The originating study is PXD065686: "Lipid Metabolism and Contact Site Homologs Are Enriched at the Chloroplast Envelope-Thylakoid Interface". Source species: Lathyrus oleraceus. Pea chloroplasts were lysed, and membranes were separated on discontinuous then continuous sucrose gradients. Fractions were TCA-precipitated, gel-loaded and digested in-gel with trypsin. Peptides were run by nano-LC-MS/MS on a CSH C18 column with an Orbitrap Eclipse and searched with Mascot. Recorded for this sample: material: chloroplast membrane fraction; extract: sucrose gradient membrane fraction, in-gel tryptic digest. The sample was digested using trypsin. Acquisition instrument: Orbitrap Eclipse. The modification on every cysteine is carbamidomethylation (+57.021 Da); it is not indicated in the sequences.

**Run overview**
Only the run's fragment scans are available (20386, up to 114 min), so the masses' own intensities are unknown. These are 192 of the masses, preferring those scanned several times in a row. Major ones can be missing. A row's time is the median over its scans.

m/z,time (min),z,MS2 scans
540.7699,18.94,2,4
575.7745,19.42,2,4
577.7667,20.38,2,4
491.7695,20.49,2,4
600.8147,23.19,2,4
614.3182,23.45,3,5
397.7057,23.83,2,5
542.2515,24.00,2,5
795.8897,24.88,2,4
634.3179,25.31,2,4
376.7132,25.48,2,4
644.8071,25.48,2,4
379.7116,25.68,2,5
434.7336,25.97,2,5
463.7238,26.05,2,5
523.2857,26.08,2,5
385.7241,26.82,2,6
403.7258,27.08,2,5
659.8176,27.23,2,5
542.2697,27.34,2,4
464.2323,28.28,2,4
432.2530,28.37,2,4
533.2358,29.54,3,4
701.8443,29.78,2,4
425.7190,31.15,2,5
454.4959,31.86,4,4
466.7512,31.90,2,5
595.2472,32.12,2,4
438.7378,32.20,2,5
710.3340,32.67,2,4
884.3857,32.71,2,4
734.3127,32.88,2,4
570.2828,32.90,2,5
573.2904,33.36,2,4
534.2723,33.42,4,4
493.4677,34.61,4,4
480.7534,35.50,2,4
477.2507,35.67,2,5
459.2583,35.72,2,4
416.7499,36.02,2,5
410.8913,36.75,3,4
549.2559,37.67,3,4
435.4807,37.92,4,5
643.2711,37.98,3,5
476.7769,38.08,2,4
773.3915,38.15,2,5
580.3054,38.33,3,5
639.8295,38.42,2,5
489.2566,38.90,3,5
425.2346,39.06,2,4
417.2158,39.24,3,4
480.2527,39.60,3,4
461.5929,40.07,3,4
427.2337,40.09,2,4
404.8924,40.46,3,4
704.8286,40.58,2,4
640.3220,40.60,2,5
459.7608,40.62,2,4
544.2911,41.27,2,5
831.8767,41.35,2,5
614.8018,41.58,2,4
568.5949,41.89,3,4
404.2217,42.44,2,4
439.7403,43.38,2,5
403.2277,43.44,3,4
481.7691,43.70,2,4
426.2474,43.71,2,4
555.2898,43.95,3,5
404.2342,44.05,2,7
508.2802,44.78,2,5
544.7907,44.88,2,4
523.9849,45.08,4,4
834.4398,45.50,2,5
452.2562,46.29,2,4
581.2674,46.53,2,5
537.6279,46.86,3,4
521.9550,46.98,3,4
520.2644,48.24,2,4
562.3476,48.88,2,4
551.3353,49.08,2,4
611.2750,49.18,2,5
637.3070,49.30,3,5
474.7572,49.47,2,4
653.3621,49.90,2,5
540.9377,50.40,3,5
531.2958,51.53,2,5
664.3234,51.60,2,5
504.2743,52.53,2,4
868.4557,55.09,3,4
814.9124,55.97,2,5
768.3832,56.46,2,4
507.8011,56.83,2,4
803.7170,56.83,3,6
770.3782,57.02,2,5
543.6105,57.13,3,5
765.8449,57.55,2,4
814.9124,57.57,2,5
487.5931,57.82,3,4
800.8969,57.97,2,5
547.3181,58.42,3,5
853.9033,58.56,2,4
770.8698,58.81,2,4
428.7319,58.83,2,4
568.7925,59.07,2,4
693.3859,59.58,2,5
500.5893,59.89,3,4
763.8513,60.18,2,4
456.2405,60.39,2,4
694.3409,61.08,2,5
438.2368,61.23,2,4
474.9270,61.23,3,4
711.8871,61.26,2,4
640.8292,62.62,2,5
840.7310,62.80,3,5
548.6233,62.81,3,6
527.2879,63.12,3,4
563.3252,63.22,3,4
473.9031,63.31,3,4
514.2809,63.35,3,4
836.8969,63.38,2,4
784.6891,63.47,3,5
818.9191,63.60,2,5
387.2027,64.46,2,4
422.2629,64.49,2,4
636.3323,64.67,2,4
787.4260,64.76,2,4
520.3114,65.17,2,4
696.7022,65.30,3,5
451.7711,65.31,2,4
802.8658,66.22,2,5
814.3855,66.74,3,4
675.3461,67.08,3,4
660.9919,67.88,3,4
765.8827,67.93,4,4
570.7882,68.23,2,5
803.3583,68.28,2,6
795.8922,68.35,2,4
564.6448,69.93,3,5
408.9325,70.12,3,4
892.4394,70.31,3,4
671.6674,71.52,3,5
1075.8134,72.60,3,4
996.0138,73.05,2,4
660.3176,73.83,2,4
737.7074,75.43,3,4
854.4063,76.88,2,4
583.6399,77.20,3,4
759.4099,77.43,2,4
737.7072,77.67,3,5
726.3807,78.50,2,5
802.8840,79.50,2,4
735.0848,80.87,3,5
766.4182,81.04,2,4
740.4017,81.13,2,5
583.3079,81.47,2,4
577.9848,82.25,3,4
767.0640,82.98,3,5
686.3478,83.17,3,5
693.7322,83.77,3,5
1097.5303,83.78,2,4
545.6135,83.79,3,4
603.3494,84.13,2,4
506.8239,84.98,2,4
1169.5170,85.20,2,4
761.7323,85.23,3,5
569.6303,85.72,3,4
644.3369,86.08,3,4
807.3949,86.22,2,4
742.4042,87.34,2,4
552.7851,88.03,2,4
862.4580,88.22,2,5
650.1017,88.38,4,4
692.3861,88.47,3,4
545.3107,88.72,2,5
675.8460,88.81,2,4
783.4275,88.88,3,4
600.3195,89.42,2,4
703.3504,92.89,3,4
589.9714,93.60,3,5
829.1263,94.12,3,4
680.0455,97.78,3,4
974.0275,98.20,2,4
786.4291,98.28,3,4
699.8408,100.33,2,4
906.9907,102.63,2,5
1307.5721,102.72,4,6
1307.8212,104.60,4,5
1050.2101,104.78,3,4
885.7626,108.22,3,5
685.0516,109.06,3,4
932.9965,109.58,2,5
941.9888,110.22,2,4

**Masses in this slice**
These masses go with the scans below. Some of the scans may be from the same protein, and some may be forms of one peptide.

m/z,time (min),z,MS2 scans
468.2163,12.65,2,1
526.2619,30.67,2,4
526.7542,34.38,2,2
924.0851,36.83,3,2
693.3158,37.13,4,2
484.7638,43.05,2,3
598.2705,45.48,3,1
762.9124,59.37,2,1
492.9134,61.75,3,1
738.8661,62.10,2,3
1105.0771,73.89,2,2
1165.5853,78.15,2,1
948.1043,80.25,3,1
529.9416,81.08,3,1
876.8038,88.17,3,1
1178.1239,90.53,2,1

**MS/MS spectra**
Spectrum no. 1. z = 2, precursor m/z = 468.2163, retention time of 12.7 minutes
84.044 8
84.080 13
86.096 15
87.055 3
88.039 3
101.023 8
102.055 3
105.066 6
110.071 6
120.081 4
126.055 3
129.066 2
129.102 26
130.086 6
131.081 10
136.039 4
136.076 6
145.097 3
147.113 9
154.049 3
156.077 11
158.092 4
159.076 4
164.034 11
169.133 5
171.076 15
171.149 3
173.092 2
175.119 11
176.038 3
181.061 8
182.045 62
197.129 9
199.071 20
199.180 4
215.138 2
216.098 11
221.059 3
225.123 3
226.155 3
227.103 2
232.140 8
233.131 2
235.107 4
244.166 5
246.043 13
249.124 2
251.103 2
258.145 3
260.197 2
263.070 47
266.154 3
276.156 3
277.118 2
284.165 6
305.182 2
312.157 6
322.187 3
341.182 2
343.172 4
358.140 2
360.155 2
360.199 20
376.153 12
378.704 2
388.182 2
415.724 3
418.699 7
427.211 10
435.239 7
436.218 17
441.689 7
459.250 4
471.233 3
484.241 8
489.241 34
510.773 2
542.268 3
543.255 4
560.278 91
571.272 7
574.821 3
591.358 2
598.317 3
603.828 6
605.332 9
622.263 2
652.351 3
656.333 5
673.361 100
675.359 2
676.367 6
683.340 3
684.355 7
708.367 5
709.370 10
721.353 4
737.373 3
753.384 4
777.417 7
Assignments: 175.119 = y1 +R, 232.140 = y2 +G, 360.199 = y3 +Q, 489.241 = y4 +E, 560.278 = y5 +A, 673.361 = y6 +L, 263.070 = b2 +DM(+15.99), 376.153 = b3 +L, 158.092 = y1-NH3, 343.172 = y3-NH3, 471.233 = y4-H2O, 542.268 = y5-H2O, 543.255 = y5-NH3, 656.333 = y6-NH3, 199.071 = b2-CH4SO, 312.157 = b3-CH4SO, 358.140 = b3-H2O, 88.039 = a1, 436.218 = prec-CH4SO++, 84.044 = imm. E-H2O, 86.096 = imm. L/I, 102.055 = imm. E
Sequence: DM(+15.99)LAEQGR (99%)
From: Protein TOC75, chloroplastic (TOC75, Q43715)

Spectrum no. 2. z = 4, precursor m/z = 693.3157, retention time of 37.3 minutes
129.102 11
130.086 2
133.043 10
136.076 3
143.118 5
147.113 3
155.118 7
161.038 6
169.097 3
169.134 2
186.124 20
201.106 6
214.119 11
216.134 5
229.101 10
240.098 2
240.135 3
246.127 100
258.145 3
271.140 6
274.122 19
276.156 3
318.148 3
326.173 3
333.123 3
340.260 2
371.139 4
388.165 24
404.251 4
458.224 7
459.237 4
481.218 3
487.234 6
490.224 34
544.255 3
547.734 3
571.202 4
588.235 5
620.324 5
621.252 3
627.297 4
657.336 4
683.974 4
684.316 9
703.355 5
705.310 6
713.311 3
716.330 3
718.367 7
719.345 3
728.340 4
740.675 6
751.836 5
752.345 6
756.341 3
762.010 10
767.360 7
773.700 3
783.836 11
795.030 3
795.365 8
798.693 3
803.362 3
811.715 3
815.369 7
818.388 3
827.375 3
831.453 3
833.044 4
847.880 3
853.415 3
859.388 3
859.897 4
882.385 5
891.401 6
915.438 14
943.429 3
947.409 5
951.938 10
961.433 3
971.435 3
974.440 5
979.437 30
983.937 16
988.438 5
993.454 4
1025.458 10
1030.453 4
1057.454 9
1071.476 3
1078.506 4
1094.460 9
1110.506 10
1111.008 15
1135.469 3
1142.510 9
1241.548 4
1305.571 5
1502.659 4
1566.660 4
Assignments: 147.113 = y1 +K, 276.156 = y2 +E, 404.251 = y3 +K, 620.324 = y5 +SE, 767.360 = y6 +M(+15.99), 882.385 = y7 +D, 979.437 = y8 +P, 490.224 = y8++, 1094.460 = y9 +D, 547.734 = y9++, 1057.454 = y18++, 705.310 = y18+++, 1142.510 = y20++ +GL, 762.010 = y20+++, 795.030 = y21+++ +V, 833.044 = y22+++ +N, 274.122 = b2 +CI, 388.165 = b3 +N, 487.234 = b4 +V, 544.255 = b5 +G, 657.336 = b6 +L, 129.102 = y1-H2O, 130.086 = y1-NH3, 258.145 = y2-H2O, 818.388 = y7-CH4SO, 915.438 = y8-CH4SO, 961.433 = y8-H2O, 458.224 = y8-CH4SO++, 481.218 = y8-H2O++, 1025.458 = y18-CH4SO++, 1110.506 = y20-CH4SO++, 371.139 = b3-NH3, 133.043 = a1, 246.127 = a2, 459.237 = a4, 186.124 = internal-NV-CO, 214.119 = internal-NV, 216.134 = internal-SK, 271.140 = internal-NVG, 326.173 = internal-PVE, 795.365 = y21+++ isotope, 1111.008 = y20-CH4SO++ isotope
Sequence: CINVGLMGQSKPVEM(+31.99)DPDM(+15.99)SEKEK (90%)
From: Protein TOC75, chloroplastic (TOC75, Q43715)

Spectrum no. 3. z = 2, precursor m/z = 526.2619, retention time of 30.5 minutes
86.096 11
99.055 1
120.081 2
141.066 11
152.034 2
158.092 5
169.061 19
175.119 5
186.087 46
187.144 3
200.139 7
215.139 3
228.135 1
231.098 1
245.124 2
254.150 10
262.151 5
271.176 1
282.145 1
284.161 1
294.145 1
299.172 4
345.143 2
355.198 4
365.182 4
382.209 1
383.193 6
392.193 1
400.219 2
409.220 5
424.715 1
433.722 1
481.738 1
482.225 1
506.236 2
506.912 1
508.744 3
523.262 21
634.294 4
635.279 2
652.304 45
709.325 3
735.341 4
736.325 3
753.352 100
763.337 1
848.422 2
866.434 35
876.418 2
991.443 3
Assignments: 175.119 = y1 +R, 262.151 = y2 +S, 409.220 = y3 +F, 523.262 = y4 +N, 652.304 = y5 +E, 753.352 = y6 +T, 866.434 = y7 +I, 433.722 = y7++, 186.087 = b2 +AN, 299.172 = b3 +I, 400.219 = b4 +T, 245.124 = y2-NH3, 392.193 = y3-NH3, 506.236 = y4-NH3, 634.294 = y5-H2O, 635.279 = y5-NH3, 735.341 = y6-H2O, 736.325 = y6-NH3, 848.422 = y7-H2O, 424.715 = y7-H2O++, 481.738 = y8-H2O++, 482.225 = y8-NH3++, 169.061 = b2-NH3, 282.145 = b3-NH3, 382.209 = b4-H2O, 383.193 = b4-NH3, 158.092 = a2, 271.176 = a3, 187.144 = internal-IT-CO, 200.139 = internal-NI-CO, 215.139 = internal-IT, 228.135 = internal-NI, 231.098 = internal-TE, 345.143 = internal-TEN, 86.096 = imm. L/I, 120.081 = imm. F
Sequence: ANITENFSR (99%)
From: Protein TOC75, chloroplastic (TOC75, Q43715)

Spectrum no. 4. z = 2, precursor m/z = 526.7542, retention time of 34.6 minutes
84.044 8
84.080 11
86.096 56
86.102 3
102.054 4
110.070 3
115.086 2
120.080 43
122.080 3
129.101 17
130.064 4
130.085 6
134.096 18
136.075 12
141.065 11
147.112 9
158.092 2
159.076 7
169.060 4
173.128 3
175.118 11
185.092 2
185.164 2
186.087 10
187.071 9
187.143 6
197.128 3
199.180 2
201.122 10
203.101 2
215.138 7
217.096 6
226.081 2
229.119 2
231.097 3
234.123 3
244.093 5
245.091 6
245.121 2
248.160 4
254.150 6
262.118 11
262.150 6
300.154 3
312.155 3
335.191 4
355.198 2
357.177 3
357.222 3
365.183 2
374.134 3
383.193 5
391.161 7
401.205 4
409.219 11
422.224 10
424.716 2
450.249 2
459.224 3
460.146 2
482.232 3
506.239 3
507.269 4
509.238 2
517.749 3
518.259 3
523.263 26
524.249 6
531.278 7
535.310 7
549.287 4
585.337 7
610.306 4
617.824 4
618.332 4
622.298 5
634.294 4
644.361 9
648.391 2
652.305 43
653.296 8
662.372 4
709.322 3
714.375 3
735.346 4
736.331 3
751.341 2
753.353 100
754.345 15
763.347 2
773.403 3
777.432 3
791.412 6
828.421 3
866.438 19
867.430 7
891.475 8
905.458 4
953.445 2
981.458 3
Against scan 3, this peptide measures about 0.98 Da heavier. Shared peaks include that scan's y1, y2, y3, y4, y5, y6 and y7. Shifted by that mass: scan 3's b2 to 187.071, b3 to 300.154, b4 to 401.205.
Assignments: 175.118 = y1 +R, 262.150 = y2 +S, 409.219 = y3 +F, 523.263 = y4 +N, 652.305 = y5 +E, 753.353 = y6 +T, 866.438 = y7 +I, 981.458 = y8 +N(+0.98), 187.071 = b2 +AN(+0.98), 300.154 = b3 +I, 401.205 = b4 +T, 158.092 = y1-NH3, 245.121 = y2-NH3, 506.239 = y4-NH3, 634.294 = y5-H2O, 735.346 = y6-H2O, 736.331 = y6-NH3, 424.716 = y7-H2O++, 482.232 = y8-H2O++, 169.060 = b2-H2O, 383.193 = b4-H2O, 159.076 = a2, 517.749 = prec-H2O++, 187.143 = internal-IT-CO, 197.128 = internal-IT-H2O, 201.122 = internal-N(+0.98)I-CO, 203.101 = internal-TE-CO, 215.138 = internal-IT, 226.081 = internal-EN-H2O, 229.119 = internal-N(+0.98)I, 231.097 = internal-TE, 234.123 = internal-NF-CO, 244.093 = internal-EN, 262.118 = internal-NF, 391.161 = internal-ENF, 84.044 = imm. E-H2O, 86.096 = imm. L/I, 102.054 = imm. E, 120.080 = imm. F
Sequence: AN(+0.98)ITENFSR (99%)
From: Protein TOC75, chloroplastic (TOC75, Q43715)

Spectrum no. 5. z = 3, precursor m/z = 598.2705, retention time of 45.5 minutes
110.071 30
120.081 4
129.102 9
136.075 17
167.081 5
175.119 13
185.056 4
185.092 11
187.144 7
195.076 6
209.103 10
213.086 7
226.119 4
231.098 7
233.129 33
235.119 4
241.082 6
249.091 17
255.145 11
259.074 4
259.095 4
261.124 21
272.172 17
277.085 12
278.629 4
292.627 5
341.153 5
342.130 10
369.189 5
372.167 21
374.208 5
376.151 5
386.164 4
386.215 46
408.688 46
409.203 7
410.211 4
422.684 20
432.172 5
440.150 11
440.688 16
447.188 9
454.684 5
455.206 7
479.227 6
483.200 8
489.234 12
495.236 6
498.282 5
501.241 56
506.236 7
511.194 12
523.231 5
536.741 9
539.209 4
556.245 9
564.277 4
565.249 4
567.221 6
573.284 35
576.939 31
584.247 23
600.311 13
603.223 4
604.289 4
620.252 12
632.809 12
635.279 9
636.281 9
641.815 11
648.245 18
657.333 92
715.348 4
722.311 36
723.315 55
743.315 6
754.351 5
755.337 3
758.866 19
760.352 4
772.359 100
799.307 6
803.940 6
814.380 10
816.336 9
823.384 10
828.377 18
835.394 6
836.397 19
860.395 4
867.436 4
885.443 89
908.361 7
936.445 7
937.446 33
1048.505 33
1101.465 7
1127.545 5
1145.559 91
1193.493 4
Assignments: 175.119 = y1 +R, 272.172 = y2 +P, 386.215 = y3 +N, 501.241 = y4 +D, 600.311 = y5 +V, 657.333 = y6 +G, 772.359 = y7 +D, 885.443 = y8 +L, 1048.505 = y9 +Y, 1145.559 = y10 +P, 573.284 = y10++, 641.815 = y11++ +H, 758.866 = y13++ +YA, 823.384 = y14++ +E, 277.085 = b2 +M(+15.99)E, 440.150 = b3 +Y, 648.245 = b5 +AH, 908.361 = b7 +PY, 454.684 = b7++, 1193.493 = b10 +LDG, 255.145 = y2-NH3, 369.189 = y3-NH3, 754.351 = y7-H2O, 755.337 = y7-NH3, 867.436 = y8-H2O, 1127.545 = y10-H2O, 564.277 = y10-H2O++, 632.809 = y11-H2O++, 814.380 = y14-H2O++, 213.086 = b2-CH4SO, 259.074 = b2-H2O, 376.151 = b3-CH4SO, 447.188 = b4-CH4SO, 584.247 = b5-CH4SO, 249.091 = a2, 620.252 = a5, 576.939 = prec-CH4SO+++, 209.103 = internal-AH, 233.129 = internal-PY-CO, 235.119 = internal-HP, 261.124 = internal-PY, 372.167 = internal-YAH, 374.208 = internal-PYL, 386.164 = internal-GVDN, 489.234 = internal-PYLD, 110.071 = imm. H, 136.075 = imm. Y
Sequence: M(+15.99)EYAHPYLDGVDNPR (99%)
From: Protein TOC75, chloroplastic (TOC75, Q43715)

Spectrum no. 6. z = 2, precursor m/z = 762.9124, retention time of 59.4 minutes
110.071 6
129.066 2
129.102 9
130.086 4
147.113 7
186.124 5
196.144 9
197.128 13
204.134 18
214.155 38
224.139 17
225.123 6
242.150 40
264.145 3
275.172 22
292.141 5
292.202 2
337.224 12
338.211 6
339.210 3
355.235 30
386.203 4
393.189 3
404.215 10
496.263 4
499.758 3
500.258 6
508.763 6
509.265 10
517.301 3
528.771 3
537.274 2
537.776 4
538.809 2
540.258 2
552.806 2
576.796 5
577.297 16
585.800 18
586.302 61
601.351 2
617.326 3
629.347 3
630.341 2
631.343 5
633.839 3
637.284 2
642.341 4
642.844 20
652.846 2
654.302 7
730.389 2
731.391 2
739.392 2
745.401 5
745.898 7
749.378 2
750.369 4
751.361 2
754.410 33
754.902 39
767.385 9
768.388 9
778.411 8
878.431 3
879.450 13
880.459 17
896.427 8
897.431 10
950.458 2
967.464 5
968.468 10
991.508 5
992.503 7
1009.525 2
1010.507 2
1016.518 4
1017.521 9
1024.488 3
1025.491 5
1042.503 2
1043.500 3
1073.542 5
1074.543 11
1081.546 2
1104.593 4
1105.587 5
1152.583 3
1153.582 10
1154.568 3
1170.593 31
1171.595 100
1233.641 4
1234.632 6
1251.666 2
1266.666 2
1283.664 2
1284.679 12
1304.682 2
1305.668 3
Assignments: 147.113 = y1 +K, 204.134 = y2 +G, 275.172 = y3 +A, 404.215 = y4 +E, 517.301 = y5 +I, 631.343 = y6 +N, 778.411 = y7 +F, 879.450 = y8 +T, 1016.518 = y9 +H, 508.763 = y9++, 1073.542 = y10 +G, 537.274 = y10++, 1170.593 = y11 +P, 585.800 = y11++, 642.341 = y12++ +L, 242.150 = b2 +QL, 355.235 = b3 +L, 129.102 = y1-H2O, 130.086 = y1-NH3, 186.124 = y2-H2O, 386.203 = y4-H2O, 499.758 = y9-H2O++, 1152.583 = y11-H2O, 576.796 = y11-H2O++, 224.139 = b2-H2O, 225.123 = b2-NH3, 337.224 = b3-H2O, 338.211 = b3-NH3, 629.347 = b6-NH3, 730.389 = b7-NH3, 991.508 = b9-NH3, 1104.593 = b10-NH3, 214.155 = a2, 129.066 = internal-AG, 292.141 = internal-PGH, 393.189 = internal-PGHT, 540.258 = internal-PGHTF, 654.302 = internal-PGHTFN, 110.071 = imm. H, 1105.587 = b10-NH3 isotope
Sequence: QLLPGHTFNIEAGK (99%)
From: Protein TOC75, chloroplastic (TOC75, Q43715)

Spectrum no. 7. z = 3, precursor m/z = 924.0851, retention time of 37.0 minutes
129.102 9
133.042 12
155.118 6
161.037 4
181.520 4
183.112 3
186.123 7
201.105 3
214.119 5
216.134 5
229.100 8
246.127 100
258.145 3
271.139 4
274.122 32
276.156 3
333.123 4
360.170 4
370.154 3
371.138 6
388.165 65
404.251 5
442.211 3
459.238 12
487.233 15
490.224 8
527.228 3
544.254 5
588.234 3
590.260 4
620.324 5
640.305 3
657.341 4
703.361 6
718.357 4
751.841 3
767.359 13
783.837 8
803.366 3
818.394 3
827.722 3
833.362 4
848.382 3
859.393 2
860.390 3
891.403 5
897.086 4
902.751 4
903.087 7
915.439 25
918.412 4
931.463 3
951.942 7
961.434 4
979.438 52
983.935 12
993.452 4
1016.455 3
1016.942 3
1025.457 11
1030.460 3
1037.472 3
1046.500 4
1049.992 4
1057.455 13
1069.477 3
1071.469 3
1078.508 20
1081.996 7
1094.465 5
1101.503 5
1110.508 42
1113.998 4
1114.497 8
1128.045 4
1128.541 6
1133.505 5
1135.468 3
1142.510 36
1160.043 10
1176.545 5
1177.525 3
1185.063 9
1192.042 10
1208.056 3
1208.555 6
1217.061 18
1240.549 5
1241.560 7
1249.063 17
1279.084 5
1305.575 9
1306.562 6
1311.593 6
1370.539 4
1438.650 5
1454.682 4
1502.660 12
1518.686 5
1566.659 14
Same neutral mass as scan 2, at another charge and at about the same time. The peaks in common include that scan's y3, y5, y6, y8, y8++, y9, y18++ and y20++.
Assignments: 276.156 = y2 +EK, 404.251 = y3 +K, 620.324 = y5 +SE, 767.359 = y6 +M(+15.99), 979.438 = y8 +PD, 490.224 = y8++, 1094.465 = y9 +D, 1057.455 = y18++, 1113.998 = y19++ +L, 1142.510 = y20++ +G, 1192.042 = y21++ +V, 1249.063 = y22++ +N, 274.122 = b2 +CI, 388.165 = b3 +N, 487.233 = b4 +V, 544.254 = b5 +G, 657.341 = b6 +L, 129.102 = y1-H2O, 258.145 = y2-H2O, 703.361 = y6-CH4SO, 915.439 = y8-CH4SO, 961.434 = y8-H2O, 1025.457 = y18-CH4SO++, 1081.996 = y19-CH4SO++, 1110.508 = y20-CH4SO++, 1133.505 = y20-H2O++, 1160.043 = y21-CH4SO++, 1217.061 = y22-CH4SO++, 1240.549 = y22-NH3++, 370.154 = b3-H2O, 371.138 = b3-NH3, 527.228 = b5-NH3, 640.305 = b6-NH3, 133.042 = a1, 246.127 = a2, 360.170 = a3, 459.238 = a4, 902.751 = prec-CH4SO+++, 918.412 = prec-NH3+++, 186.123 = internal-NV-CO, 214.119 = internal-NV, 216.134 = internal-SK, 271.139 = internal-NVG, 903.087 = prec-CH4SO+++ isotope, 1114.497 = y19++ isotope
Sequence: CINVGLMGQSKPVEM(+31.99)DPDM(+15.99)SEKEK (80%) / CINVGLM(+15.99)GQSKPVEM(+31.99)DPDMSEKEK (10%) / none of these (10%)
The peaks do not settle the modification site.
From: Protein TOC75, chloroplastic (TOC75, Q43715)

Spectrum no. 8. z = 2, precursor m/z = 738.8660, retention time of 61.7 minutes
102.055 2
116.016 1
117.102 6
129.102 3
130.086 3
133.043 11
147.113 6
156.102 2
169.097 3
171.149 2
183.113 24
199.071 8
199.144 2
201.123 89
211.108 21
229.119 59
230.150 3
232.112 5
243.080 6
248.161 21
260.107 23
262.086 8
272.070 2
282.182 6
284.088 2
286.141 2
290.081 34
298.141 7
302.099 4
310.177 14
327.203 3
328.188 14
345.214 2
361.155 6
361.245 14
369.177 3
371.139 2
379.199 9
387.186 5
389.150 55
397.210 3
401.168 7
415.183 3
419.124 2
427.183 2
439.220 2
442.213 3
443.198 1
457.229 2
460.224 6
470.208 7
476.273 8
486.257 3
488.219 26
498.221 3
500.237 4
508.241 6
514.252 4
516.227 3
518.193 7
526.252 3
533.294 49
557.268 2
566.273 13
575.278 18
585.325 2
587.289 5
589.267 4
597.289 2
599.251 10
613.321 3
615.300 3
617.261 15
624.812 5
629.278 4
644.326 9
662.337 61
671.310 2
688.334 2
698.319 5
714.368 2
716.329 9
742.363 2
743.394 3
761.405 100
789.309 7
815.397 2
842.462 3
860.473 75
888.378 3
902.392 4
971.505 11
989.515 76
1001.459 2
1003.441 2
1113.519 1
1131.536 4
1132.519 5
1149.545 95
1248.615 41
Assignments: 147.113 = y1 +K, 248.161 = y2 +T, 361.245 = y3 +I, 476.273 = y4 +D, 533.294 = y5 +G, 662.337 = y6 +E, 761.405 = y7 +V, 860.473 = y8 +V, 989.515 = y9 +E, 1149.545 = y10 +C, 575.278 = y10++, 1248.615 = y11 +V, 624.812 = y11++, 229.119 = b2 +EV, 328.188 = b3 +V, 488.219 = b4 +C, 617.261 = b5 +E, 716.329 = b6 +V, 815.397 = b7 +V, 1001.459 = b9 +EG, 129.102 = y1-H2O, 130.086 = y1-NH3, 230.150 = y2-H2O, 644.326 = y6-H2O, 743.394 = y7-H2O, 842.462 = y8-H2O, 971.505 = y9-H2O, 486.257 = y9-H2O++, 1131.536 = y10-H2O, 1132.519 = y10-NH3, 566.273 = y10-H2O++, 211.108 = b2-H2O, 310.177 = b3-H2O, 470.208 = b4-H2O, 599.251 = b5-H2O, 698.319 = b6-H2O, 102.055 = a1, 201.123 = a2, 460.224 = a4, 589.267 = a5, 688.334 = a6, 171.149 = internal-VV-CO, 199.144 = internal-VV, 232.112 = internal-VC-CO, 260.107 = internal-VC, 262.086 = internal-CE-CO, 272.070 = internal-CE-H2O, 284.088 = internal-EGD-H2O, 286.141 = internal-VEG, 290.081 = internal-CE, 302.099 = internal-EGD, 371.139 = internal-VCE-H2O, 387.186 = internal-GDIT, 389.150 = internal-VCE, 401.168 = internal-VEGD, 415.183 = internal-EGDI, 457.229 = internal-EVVE, 133.043 = imm. C(cam)
Sequence: EVVCEVVEGDITK (99%)
From: Protein TOC75, chloroplastic (TOC75, Q43715)

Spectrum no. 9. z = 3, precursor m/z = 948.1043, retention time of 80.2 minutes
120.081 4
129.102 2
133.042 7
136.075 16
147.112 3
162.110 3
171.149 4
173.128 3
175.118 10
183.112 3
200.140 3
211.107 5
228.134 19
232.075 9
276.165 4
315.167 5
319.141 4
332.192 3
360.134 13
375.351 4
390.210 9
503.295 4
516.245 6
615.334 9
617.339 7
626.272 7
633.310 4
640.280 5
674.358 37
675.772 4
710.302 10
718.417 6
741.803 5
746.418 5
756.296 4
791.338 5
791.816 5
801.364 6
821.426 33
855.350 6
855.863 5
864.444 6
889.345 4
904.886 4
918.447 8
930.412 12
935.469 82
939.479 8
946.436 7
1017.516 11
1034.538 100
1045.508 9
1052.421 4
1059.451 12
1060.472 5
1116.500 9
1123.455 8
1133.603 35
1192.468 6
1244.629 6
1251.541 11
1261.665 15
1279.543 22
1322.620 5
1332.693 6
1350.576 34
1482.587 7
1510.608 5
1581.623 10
Assignments: 175.118 = y1 +R, 276.165 = y2 +T, 390.210 = y3 +N, 503.295 = y4 +L, 617.339 = y5 +N, 674.358 = y6 +G, 821.426 = y7 +F, 935.469 = y8 +N, 1034.538 = y9 +V, 1133.603 = y10 +V, 1261.665 = y11 +Q, 1332.693 = y12 +A, 228.134 = b2 +VQ, 315.167 = b3 +S, 801.364 = b6 +WYH, 930.412 = b7 +E, 1059.451 = b8 +E, 1279.543 = b10 +GY, 640.280 = b10++, 1350.576 = b11 +A, 1510.608 = b12 +C, 1581.623 = b13 +A, 855.350 = b14++ +Q, 904.886 = b15++ +V, 918.447 = y8-NH3, 1017.516 = y9-NH3, 1244.629 = y11-NH3, 211.107 = b2-NH3, 200.140 = a2, 1251.541 = a10, 232.075 = internal-AC, 319.141 = internal-NFG, 360.134 = internal-CAQ, 120.081 = imm. F, 133.042 = imm. C(cam), 136.075 = imm. Y
Sequence: VQSWYHEEGYACAQVVNFGNLNTR (99%)
From: Protein TOC75, chloroplastic (TOC75, Q43715)

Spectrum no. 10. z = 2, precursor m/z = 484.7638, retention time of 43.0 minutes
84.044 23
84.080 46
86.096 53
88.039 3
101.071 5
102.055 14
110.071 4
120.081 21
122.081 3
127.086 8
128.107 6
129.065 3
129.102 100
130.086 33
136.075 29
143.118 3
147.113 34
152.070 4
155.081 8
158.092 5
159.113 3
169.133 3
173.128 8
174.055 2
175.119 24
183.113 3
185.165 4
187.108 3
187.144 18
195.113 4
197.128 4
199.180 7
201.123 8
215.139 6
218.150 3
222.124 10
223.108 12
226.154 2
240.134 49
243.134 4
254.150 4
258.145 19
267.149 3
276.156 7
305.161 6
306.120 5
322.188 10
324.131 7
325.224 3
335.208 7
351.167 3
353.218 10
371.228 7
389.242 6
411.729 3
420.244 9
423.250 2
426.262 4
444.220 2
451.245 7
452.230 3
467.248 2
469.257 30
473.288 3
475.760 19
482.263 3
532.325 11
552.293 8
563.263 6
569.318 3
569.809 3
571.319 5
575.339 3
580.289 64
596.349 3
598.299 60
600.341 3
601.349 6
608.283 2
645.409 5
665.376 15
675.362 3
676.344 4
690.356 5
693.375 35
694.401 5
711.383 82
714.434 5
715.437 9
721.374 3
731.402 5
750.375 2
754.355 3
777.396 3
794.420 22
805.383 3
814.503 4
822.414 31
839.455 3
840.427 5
Assignments: 175.119 = y1 +R, 322.188 = y2 +F, 469.257 = y3 +F, 598.299 = y4 +E, 711.383 = y5 +I, 420.244 = y6++ +K, 258.145 = b2 +EK, 371.228 = b3 +I, 158.092 = y1-NH3, 305.161 = y2-NH3, 451.245 = y3-H2O, 452.230 = y3-NH3, 580.289 = y4-H2O, 693.375 = y5-H2O, 411.729 = y6-NH3++, 240.134 = b2-H2O, 353.218 = b3-H2O, 482.263 = b4-H2O, 102.055 = a1, 475.760 = prec-H2O++, 215.139 = internal-IE-CO, 243.134 = internal-IE, 84.044 = imm. E-H2O, 84.080 = imm. K-NH3, 86.096 = imm. L/I, 120.081 = imm. F
Sequence: EKIEFFR (99%)
From: Protein TOC75, chloroplastic (TOC75, Q43715)

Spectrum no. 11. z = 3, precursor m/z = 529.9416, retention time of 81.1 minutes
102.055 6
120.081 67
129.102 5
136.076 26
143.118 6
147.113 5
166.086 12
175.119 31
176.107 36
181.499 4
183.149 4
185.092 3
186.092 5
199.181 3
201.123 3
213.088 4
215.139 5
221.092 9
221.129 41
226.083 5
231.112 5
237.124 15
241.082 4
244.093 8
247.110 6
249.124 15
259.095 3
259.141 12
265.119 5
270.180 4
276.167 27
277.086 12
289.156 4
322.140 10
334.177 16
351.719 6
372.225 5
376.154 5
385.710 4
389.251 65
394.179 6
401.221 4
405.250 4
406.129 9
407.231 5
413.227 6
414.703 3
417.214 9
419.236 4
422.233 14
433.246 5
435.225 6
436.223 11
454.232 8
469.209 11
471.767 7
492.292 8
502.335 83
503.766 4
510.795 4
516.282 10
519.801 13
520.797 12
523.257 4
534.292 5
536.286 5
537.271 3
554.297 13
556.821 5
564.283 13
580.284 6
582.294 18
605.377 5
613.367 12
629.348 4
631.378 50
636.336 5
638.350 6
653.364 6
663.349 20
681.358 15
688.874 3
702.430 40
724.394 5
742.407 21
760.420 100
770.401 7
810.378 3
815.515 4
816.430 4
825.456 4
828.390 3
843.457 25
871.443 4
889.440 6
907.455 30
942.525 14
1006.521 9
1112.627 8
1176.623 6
Assignments: 175.119 = y1 +R, 276.167 = y2 +T, 389.251 = y3 +I, 502.335 = y4 +I, 631.378 = y5 +E, 760.420 = y6 +E, 907.455 = y7 +M(+15.99), 454.232 = y7++, 1006.521 = y8 +V, 503.766 = y8++, 1176.623 = y10 +GL, 249.124 = b2 +FT, 469.209 = b4 +YG, 582.294 = b5 +L, 681.358 = b6 +V, 828.390 = b7 +M(+15.99), 259.141 = y2-NH3, 372.225 = y3-NH3, 613.367 = y5-H2O, 742.407 = y6-H2O, 843.457 = y7-CH4SO, 889.440 = y7-H2O, 422.233 = y7-CH4SO++, 942.525 = y8-CH4SO, 471.767 = y8-CH4SO++, 1112.627 = y10-CH4SO, 231.112 = b2-H2O, 394.179 = b3-H2O, 564.283 = b5-H2O, 663.349 = b6-H2O, 221.129 = a2, 554.297 = a5, 653.364 = a6, 215.139 = internal-IT, 221.092 = internal-YG, 237.124 = internal-TY-CO, 247.110 = internal-VM(+15.99), 265.119 = internal-TY, 270.180 = internal-GLV, 277.086 = internal-M(+15.99)E, 322.140 = internal-TYG, 334.177 = internal-YGL, 376.154 = internal-VM(+15.99)E, 406.129 = internal-M(+15.99)EE, 417.214 = internal-GLVM(+15.99), 433.246 = internal-YGLV, 435.225 = internal-TYGL, 102.055 = imm. E, 120.081 = imm. F, 136.076 = imm. Y
Sequence: FTYGLVM(+15.99)EEIITR (99%)
From: Protein TOC75, chloroplastic (TOC75, Q43715)

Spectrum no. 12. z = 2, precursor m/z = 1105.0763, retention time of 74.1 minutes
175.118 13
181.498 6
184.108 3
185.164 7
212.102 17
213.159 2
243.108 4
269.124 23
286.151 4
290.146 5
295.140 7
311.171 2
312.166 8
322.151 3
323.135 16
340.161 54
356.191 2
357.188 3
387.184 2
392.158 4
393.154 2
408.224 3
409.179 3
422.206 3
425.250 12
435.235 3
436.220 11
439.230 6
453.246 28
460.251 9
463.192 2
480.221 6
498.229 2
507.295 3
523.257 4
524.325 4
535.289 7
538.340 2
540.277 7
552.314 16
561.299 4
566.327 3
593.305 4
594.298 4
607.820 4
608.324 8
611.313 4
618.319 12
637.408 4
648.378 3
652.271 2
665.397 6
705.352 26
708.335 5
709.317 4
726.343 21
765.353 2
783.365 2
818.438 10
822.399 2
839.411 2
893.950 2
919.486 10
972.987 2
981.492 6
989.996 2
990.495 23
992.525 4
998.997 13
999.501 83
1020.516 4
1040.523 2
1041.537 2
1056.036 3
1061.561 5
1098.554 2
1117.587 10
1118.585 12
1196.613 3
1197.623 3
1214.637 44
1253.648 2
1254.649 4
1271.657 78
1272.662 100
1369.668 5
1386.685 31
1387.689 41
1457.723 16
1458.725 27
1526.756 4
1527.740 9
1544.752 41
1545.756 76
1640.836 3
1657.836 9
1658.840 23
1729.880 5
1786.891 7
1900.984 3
Assignments: 175.118 = y1 +R, 290.146 = y2 +D, 460.251 = y4 +GI, 561.299 = y5 +T, 618.319 = y6 +G, 705.352 = y7 +S, 818.438 = y8 +L, 919.486 = y9 +T, 1117.587 = y11 +PT, 1214.637 = y12 +P, 607.820 = y12++, 1271.657 = y13 +G, 1386.685 = y14 +D, 1457.723 = y15 +A, 1544.752 = y16 +S, 1657.836 = y17 +I, 998.997 = y21++, 213.159 = b2 +VL, 552.314 = b6, 665.397 = b7 +I, 1253.648 = y13-H2O, 1369.668 = y14-NH3, 1526.756 = y16-H2O, 1527.740 = y16-NH3, 989.996 = y21-H2O++, 990.495 = y21-NH3++, 535.289 = b6-NH3, 1272.662 = b14-H2O, 185.164 = a2, 184.108 = internal-PN-CO, 212.102 = internal-PN, 243.108 = internal-NGA, 269.124 = internal-PNG, 340.161 = internal-PNGA, 356.191 = internal-NGAI, 387.184 = internal-ISAD, 453.246 = internal-PNGAI, 540.277 = internal-PNGAIS, 1118.585 = y11 isotope, 1387.689 = y14 isotope, 1458.725 = y15 isotope, 1545.756 = y16 isotope
Sequence: VLPNGAISADGPPTTLSGTGIDR (99%)
From: Protein TOC75, chloroplastic (TOC75, Q43715)

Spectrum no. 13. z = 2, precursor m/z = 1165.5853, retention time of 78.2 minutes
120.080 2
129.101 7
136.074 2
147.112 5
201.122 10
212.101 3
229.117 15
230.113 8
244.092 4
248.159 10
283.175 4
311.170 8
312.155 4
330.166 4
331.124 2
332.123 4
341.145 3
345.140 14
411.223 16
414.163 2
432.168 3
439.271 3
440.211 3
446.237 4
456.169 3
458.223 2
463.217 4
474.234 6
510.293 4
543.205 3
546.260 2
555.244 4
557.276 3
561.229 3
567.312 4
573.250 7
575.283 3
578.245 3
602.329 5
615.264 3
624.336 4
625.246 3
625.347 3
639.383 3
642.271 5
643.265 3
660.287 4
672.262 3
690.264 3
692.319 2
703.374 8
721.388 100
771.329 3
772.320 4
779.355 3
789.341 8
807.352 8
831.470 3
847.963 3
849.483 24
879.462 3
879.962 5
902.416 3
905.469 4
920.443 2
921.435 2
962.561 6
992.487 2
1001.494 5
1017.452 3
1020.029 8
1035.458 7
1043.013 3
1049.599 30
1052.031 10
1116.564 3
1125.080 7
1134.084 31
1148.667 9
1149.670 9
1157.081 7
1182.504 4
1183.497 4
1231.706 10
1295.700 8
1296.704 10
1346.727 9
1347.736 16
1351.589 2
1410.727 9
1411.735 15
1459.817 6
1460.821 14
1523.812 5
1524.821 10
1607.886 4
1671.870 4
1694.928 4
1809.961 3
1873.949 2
Assignments: 147.112 = y1 +K, 248.159 = y2 +T, 411.223 = y3 +Y, 510.293 = y4 +V, 567.312 = y5 +G, 624.336 = y6 +G, 721.388 = y7 +P, 849.483 = y8 +K, 962.561 = y9 +L, 1049.599 = y10 +S, 1148.667 = y11 +V, 1295.700 = y12 +M(+15.99), 1410.727 = y13 +D, 1523.812 = y14 +L, 879.462 = y16++ +SF, 229.117 = b2 +VE, 330.166 = b3 +T, 458.223 = b4 +Q, 573.250 = b5 +D, 660.287 = b6 +S, 807.352 = b7 +F, 920.443 = b8 +L, 1035.458 = b9 +D, 1182.504 = b10 +M(+15.99), 129.101 = y1-H2O, 703.374 = y7-H2O, 831.470 = y8-H2O, 1231.706 = y12-CH4SO, 1346.727 = y13-CH4SO, 1459.817 = y14-CH4SO, 992.487 = y18-NH3++, 1043.013 = y19-NH3++, 312.155 = b3-H2O, 440.211 = b4-H2O, 555.244 = b5-H2O, 642.271 = b6-H2O, 643.265 = b6-NH3, 789.341 = b7-H2O, 902.416 = b8-H2O, 1017.452 = b9-H2O, 201.122 = a2, 779.355 = a7, 1157.081 = prec-NH3++, 212.101 = internal-PGG, 230.113 = internal-TQ, 244.092 = internal-QD, 283.175 = internal-KPG, 311.170 = internal-PGGV, 331.124 = internal-QDS, 345.140 = internal-TQD, 463.217 = internal-DSFL, 474.234 = internal-PGGVY, 575.283 = internal-PGGVYT, 120.080 = imm. F, 136.074 = imm. Y, 879.962 = y16++ isotope, 1149.670 = y11 isotope, 1183.497 = b10 isotope, 1296.704 = y12 isotope
Sequence: VETQDSFLDM(+15.99)VSLKPGGVYTK (99%)
From: Protein TOC75, chloroplastic (TOC75, Q43715)

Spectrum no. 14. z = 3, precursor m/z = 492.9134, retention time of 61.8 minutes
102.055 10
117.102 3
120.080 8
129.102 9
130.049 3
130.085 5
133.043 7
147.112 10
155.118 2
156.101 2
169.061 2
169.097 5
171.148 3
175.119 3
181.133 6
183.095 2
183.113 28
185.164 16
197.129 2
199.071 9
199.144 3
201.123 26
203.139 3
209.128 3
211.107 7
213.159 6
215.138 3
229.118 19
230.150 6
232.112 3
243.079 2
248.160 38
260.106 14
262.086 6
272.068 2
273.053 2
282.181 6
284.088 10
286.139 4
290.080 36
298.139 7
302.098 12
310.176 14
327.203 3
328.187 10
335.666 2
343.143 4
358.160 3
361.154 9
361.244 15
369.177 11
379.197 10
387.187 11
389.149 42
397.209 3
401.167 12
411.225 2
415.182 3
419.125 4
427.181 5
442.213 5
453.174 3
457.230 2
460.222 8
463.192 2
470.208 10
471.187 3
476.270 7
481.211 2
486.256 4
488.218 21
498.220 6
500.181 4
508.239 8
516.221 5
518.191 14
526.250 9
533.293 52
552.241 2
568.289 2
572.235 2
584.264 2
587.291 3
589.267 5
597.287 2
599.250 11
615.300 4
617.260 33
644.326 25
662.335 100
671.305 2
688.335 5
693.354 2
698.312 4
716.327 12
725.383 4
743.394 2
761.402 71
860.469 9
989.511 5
The same neutral mass as scan 8, in a different charge state and at about the same time. Shared peaks include scan 8's y2, y3, y4, y5, y6, y7, y8 and y9.
Assignments: 147.112 = y1 +K, 248.160 = y2 +T, 361.244 = y3 +I, 476.270 = y4 +D, 533.293 = y5 +G, 662.335 = y6 +E, 761.402 = y7 +V, 860.469 = y8 +V, 989.511 = y9 +E, 229.118 = b2 +EV, 328.187 = b3 +V, 488.218 = b4 +C, 617.260 = b5 +E, 716.327 = b6 +V, 129.102 = y1-H2O, 130.085 = y1-NH3, 230.150 = y2-H2O, 644.326 = y6-H2O, 743.394 = y7-H2O, 486.256 = y9-H2O++, 211.107 = b2-H2O, 310.176 = b3-H2O, 470.208 = b4-H2O, 599.250 = b5-H2O, 698.312 = b6-H2O, 102.055 = a1, 201.123 = a2, 460.222 = a4, 589.267 = a5, 688.335 = a6, 171.148 = internal-VV-CO, 197.129 = internal-IT-H2O, 199.144 = internal-VV, 215.138 = internal-IT, 232.112 = internal-VC-CO, 260.106 = internal-VC, 262.086 = internal-CE-CO, 272.068 = internal-CE-H2O, 284.088 = internal-EGD-H2O, 286.139 = internal-VEG, 290.080 = internal-CE, 302.098 = internal-EGD, 387.187 = internal-GDIT, 389.149 = internal-VCE, 401.167 = internal-VEGD, 415.182 = internal-EGDI, 457.230 = internal-EVVE, 133.043 = imm. C(cam)
Sequence: EVVCEVVEGDITK (99%)
From: Protein TOC75, chloroplastic (TOC75, Q43715)

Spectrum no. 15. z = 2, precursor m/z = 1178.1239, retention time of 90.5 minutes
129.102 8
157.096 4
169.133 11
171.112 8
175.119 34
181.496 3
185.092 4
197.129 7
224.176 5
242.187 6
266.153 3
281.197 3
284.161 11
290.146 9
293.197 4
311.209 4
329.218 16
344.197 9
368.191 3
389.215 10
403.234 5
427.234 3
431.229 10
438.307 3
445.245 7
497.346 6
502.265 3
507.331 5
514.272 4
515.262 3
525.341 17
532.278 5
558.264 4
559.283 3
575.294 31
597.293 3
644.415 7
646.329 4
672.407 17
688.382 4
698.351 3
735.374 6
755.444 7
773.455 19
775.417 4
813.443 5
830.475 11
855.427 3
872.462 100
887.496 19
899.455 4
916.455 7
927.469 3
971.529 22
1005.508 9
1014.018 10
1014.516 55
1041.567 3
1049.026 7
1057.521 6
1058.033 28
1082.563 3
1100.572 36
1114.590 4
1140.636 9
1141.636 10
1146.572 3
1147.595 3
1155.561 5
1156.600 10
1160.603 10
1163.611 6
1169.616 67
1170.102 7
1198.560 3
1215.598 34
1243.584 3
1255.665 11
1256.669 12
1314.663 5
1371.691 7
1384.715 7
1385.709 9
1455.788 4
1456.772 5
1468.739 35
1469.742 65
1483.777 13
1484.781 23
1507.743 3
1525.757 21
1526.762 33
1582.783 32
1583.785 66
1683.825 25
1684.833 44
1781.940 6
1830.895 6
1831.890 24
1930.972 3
Assignments: 175.119 = y1 +R, 290.146 = y2 +D, 389.215 = y3 +V, 575.294 = y4 +W, 688.382 = y5 +I, 775.417 = y6 +S, 872.462 = y7 +P, 971.529 = y8 +V, 1100.572 = y9 +E, 1215.598 = y10 +D, 1314.663 = y11 +V, 1371.691 = y12 +G, 1468.739 = y13 +P, 1525.757 = y14 +G, 1582.783 = y15 +G, 1683.825 = y16 +T, 1830.895 = y17 +F, 1014.018 = y19++ +PV, 1057.521 = y20++ +S, 242.187 = b2 +KL, 329.218 = b3 +S, 525.341 = b5 +PV, 672.407 = b6 +F, 773.455 = b7 +T, 830.475 = b8 +G, 887.496 = b9 +G, 1041.567 = b11 +PG, 1140.636 = b12 +V, 1255.665 = b13 +D, 1384.715 = b14 +E, 1483.777 = b15 +V, 558.264 = y4-NH3, 855.427 = y7-NH3, 1082.563 = y9-H2O, 1198.560 = y10-NH3, 1507.743 = y14-H2O, 1005.508 = y19-NH3++, 1049.026 = y20-NH3++, 224.176 = b2-H2O, 311.209 = b3-H2O, 507.331 = b5-H2O, 755.444 = b7-H2O, 813.443 = b8-NH3, 497.346 = a5, 644.415 = a6, 1455.788 = a15, 1169.616 = prec-NH3++, 129.102 = internal-GV-CO, 157.096 = internal-GV, 169.133 = internal-PV-CO, 185.092 = internal-SP, 197.129 = internal-PV, 284.161 = internal-SPV, 344.197 = internal-PVF, 431.229 = internal-SPVF, 445.245 = internal-PVFT, 502.265 = internal-PVFTG, 559.283 = internal-PVFTGG, 698.351 = internal-PSIWVD, 1141.636 = b12 isotope, 1256.669 = b13 isotope, 1385.709 = b14 isotope, 1484.781 = b15 isotope, 1526.762 = y14 isotope, 1684.833 = y16 isotope
Sequence: KLSPVFTGGPGVDEVPSIWVDR (99%)
From: Protein TOC75, chloroplastic (TOC75, Q43715)

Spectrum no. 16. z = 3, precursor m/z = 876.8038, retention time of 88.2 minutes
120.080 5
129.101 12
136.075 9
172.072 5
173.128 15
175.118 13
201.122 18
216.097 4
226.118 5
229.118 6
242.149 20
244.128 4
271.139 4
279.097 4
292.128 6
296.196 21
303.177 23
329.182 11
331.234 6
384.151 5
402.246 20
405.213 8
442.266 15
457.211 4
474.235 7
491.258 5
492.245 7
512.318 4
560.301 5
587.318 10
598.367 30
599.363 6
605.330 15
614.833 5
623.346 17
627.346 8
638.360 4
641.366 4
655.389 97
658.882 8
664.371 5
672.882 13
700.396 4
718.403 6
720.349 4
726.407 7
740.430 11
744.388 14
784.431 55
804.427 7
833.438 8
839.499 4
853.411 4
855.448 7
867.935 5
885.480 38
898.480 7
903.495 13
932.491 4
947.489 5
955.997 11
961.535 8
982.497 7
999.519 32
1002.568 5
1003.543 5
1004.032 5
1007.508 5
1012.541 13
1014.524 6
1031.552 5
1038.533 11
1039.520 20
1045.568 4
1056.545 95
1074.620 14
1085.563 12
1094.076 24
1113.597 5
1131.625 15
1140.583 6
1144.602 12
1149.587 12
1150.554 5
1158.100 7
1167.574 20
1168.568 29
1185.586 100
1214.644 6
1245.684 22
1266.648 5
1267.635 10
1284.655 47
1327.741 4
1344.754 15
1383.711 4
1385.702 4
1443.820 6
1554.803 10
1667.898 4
Assignments: 175.118 = y1 +R, 303.177 = y2 +Q, 402.246 = y3 +V, 598.367 = y5 +PV, 655.389 = y6 +G, 784.431 = y7 +E, 885.480 = y8 +T, 999.519 = y9 +N, 1056.545 = y10 +G, 1185.586 = y11 +E, 1284.655 = y12 +V, 1383.711 = y13 +V, 898.480 = y17++, 955.997 = y18++ +D, 1012.541 = y19++ +L, 1094.076 = y20++ +Y, 1158.100 = y21++ +Q, 1214.644 = y22++ +I, 201.122 = b2 +LS, 442.266 = b4 +IQ, 605.330 = b5 +Y, 833.438 = b7 +LD, 961.535 = b8 +K, 1074.620 = b9 +L, 1245.684 = b11 +GN, 623.346 = b11++, 1344.754 = b12 +V, 672.882 = b12++, 1443.820 = b13 +V, 638.360 = y6-NH3, 982.497 = y9-NH3, 491.258 = y9-H2O++, 1038.533 = y10-H2O, 1039.520 = y10-NH3, 1167.574 = y11-H2O, 1168.568 = y11-NH3, 1266.648 = y12-H2O, 1267.635 = y12-NH3, 947.489 = y18-NH3++, 1003.543 = y19-H2O++, 1004.032 = y19-NH3++, 1085.563 = y20-NH3++, 1149.587 = y21-NH3++, 296.196 = b3-H2O, 587.318 = b5-H2O, 614.833 = b11-NH3++, 664.371 = b12-NH3++, 1007.508 = b19-NH3++, 173.128 = a2, 172.072 = internal-GN, 216.097 = internal-NT, 229.118 = internal-LD, 242.149 = internal-IQ, 244.128 = internal-DK, 271.139 = internal-GNV, 292.128 = internal-QY, 329.182 = internal-SIQ, 405.213 = internal-IQY, 492.245 = internal-SIQY, 136.075 = imm. Y
Sequence: LSIQYLDKLGNVVEGNTEGPVVQR (99%)
From: Protein TOC75, chloroplastic (TOC75, Q43715)

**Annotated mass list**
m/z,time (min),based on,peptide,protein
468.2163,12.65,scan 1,DM(+15.99)LAEQGR,TOC75
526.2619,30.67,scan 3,ANITENFSR,TOC75
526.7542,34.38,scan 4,AN(+0.98)ITENFSR,TOC75
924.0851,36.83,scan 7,CINVGLMGQSKPVEM(+31.99)DPDM(+15.99)SEKEK (site uncertain),TOC75
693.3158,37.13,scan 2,CINVGLMGQSKPVEM(+31.99)DPDM(+15.99)SEKEK,TOC75
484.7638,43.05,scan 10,EKIEFFR,TOC75
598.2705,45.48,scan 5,M(+15.99)EYAHPYLDGVDNPR,TOC75
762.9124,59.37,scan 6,QLLPGHTFNIEAGK,TOC75
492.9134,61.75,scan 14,EVVCEVVEGDITK,TOC75
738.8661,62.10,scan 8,EVVCEVVEGDITK,TOC75
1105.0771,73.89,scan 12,VLPNGAISADGPPTTLSGTGIDR,TOC75
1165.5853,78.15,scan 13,VETQDSFLDM(+15.99)VSLKPGGVYTK,TOC75
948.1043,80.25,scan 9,VQSWYHEEGYACAQVVNFGNLNTR,TOC75
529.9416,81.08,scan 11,FTYGLVM(+15.99)EEIITR,TOC75
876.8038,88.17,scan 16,LSIQYLDKLGNVVEGNTEGPVVQR,TOC75
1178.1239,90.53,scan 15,KLSPVFTGGPGVDEVPSIWVDR,TOC75

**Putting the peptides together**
- Scans 1, 2, 3, 4, 5, 6, 7, 8, 9, 10, 11, 12, 13, 14, 15 and 16: 13 peptides of Protein TOC75, chloroplastic (TOC75, Q43715). These scans cover residues 177-197, 247-275, 303-310, 323-383, 388-401, 505-519, 532-553, 558-566, 570-582 and 595-617 of its 809 residues.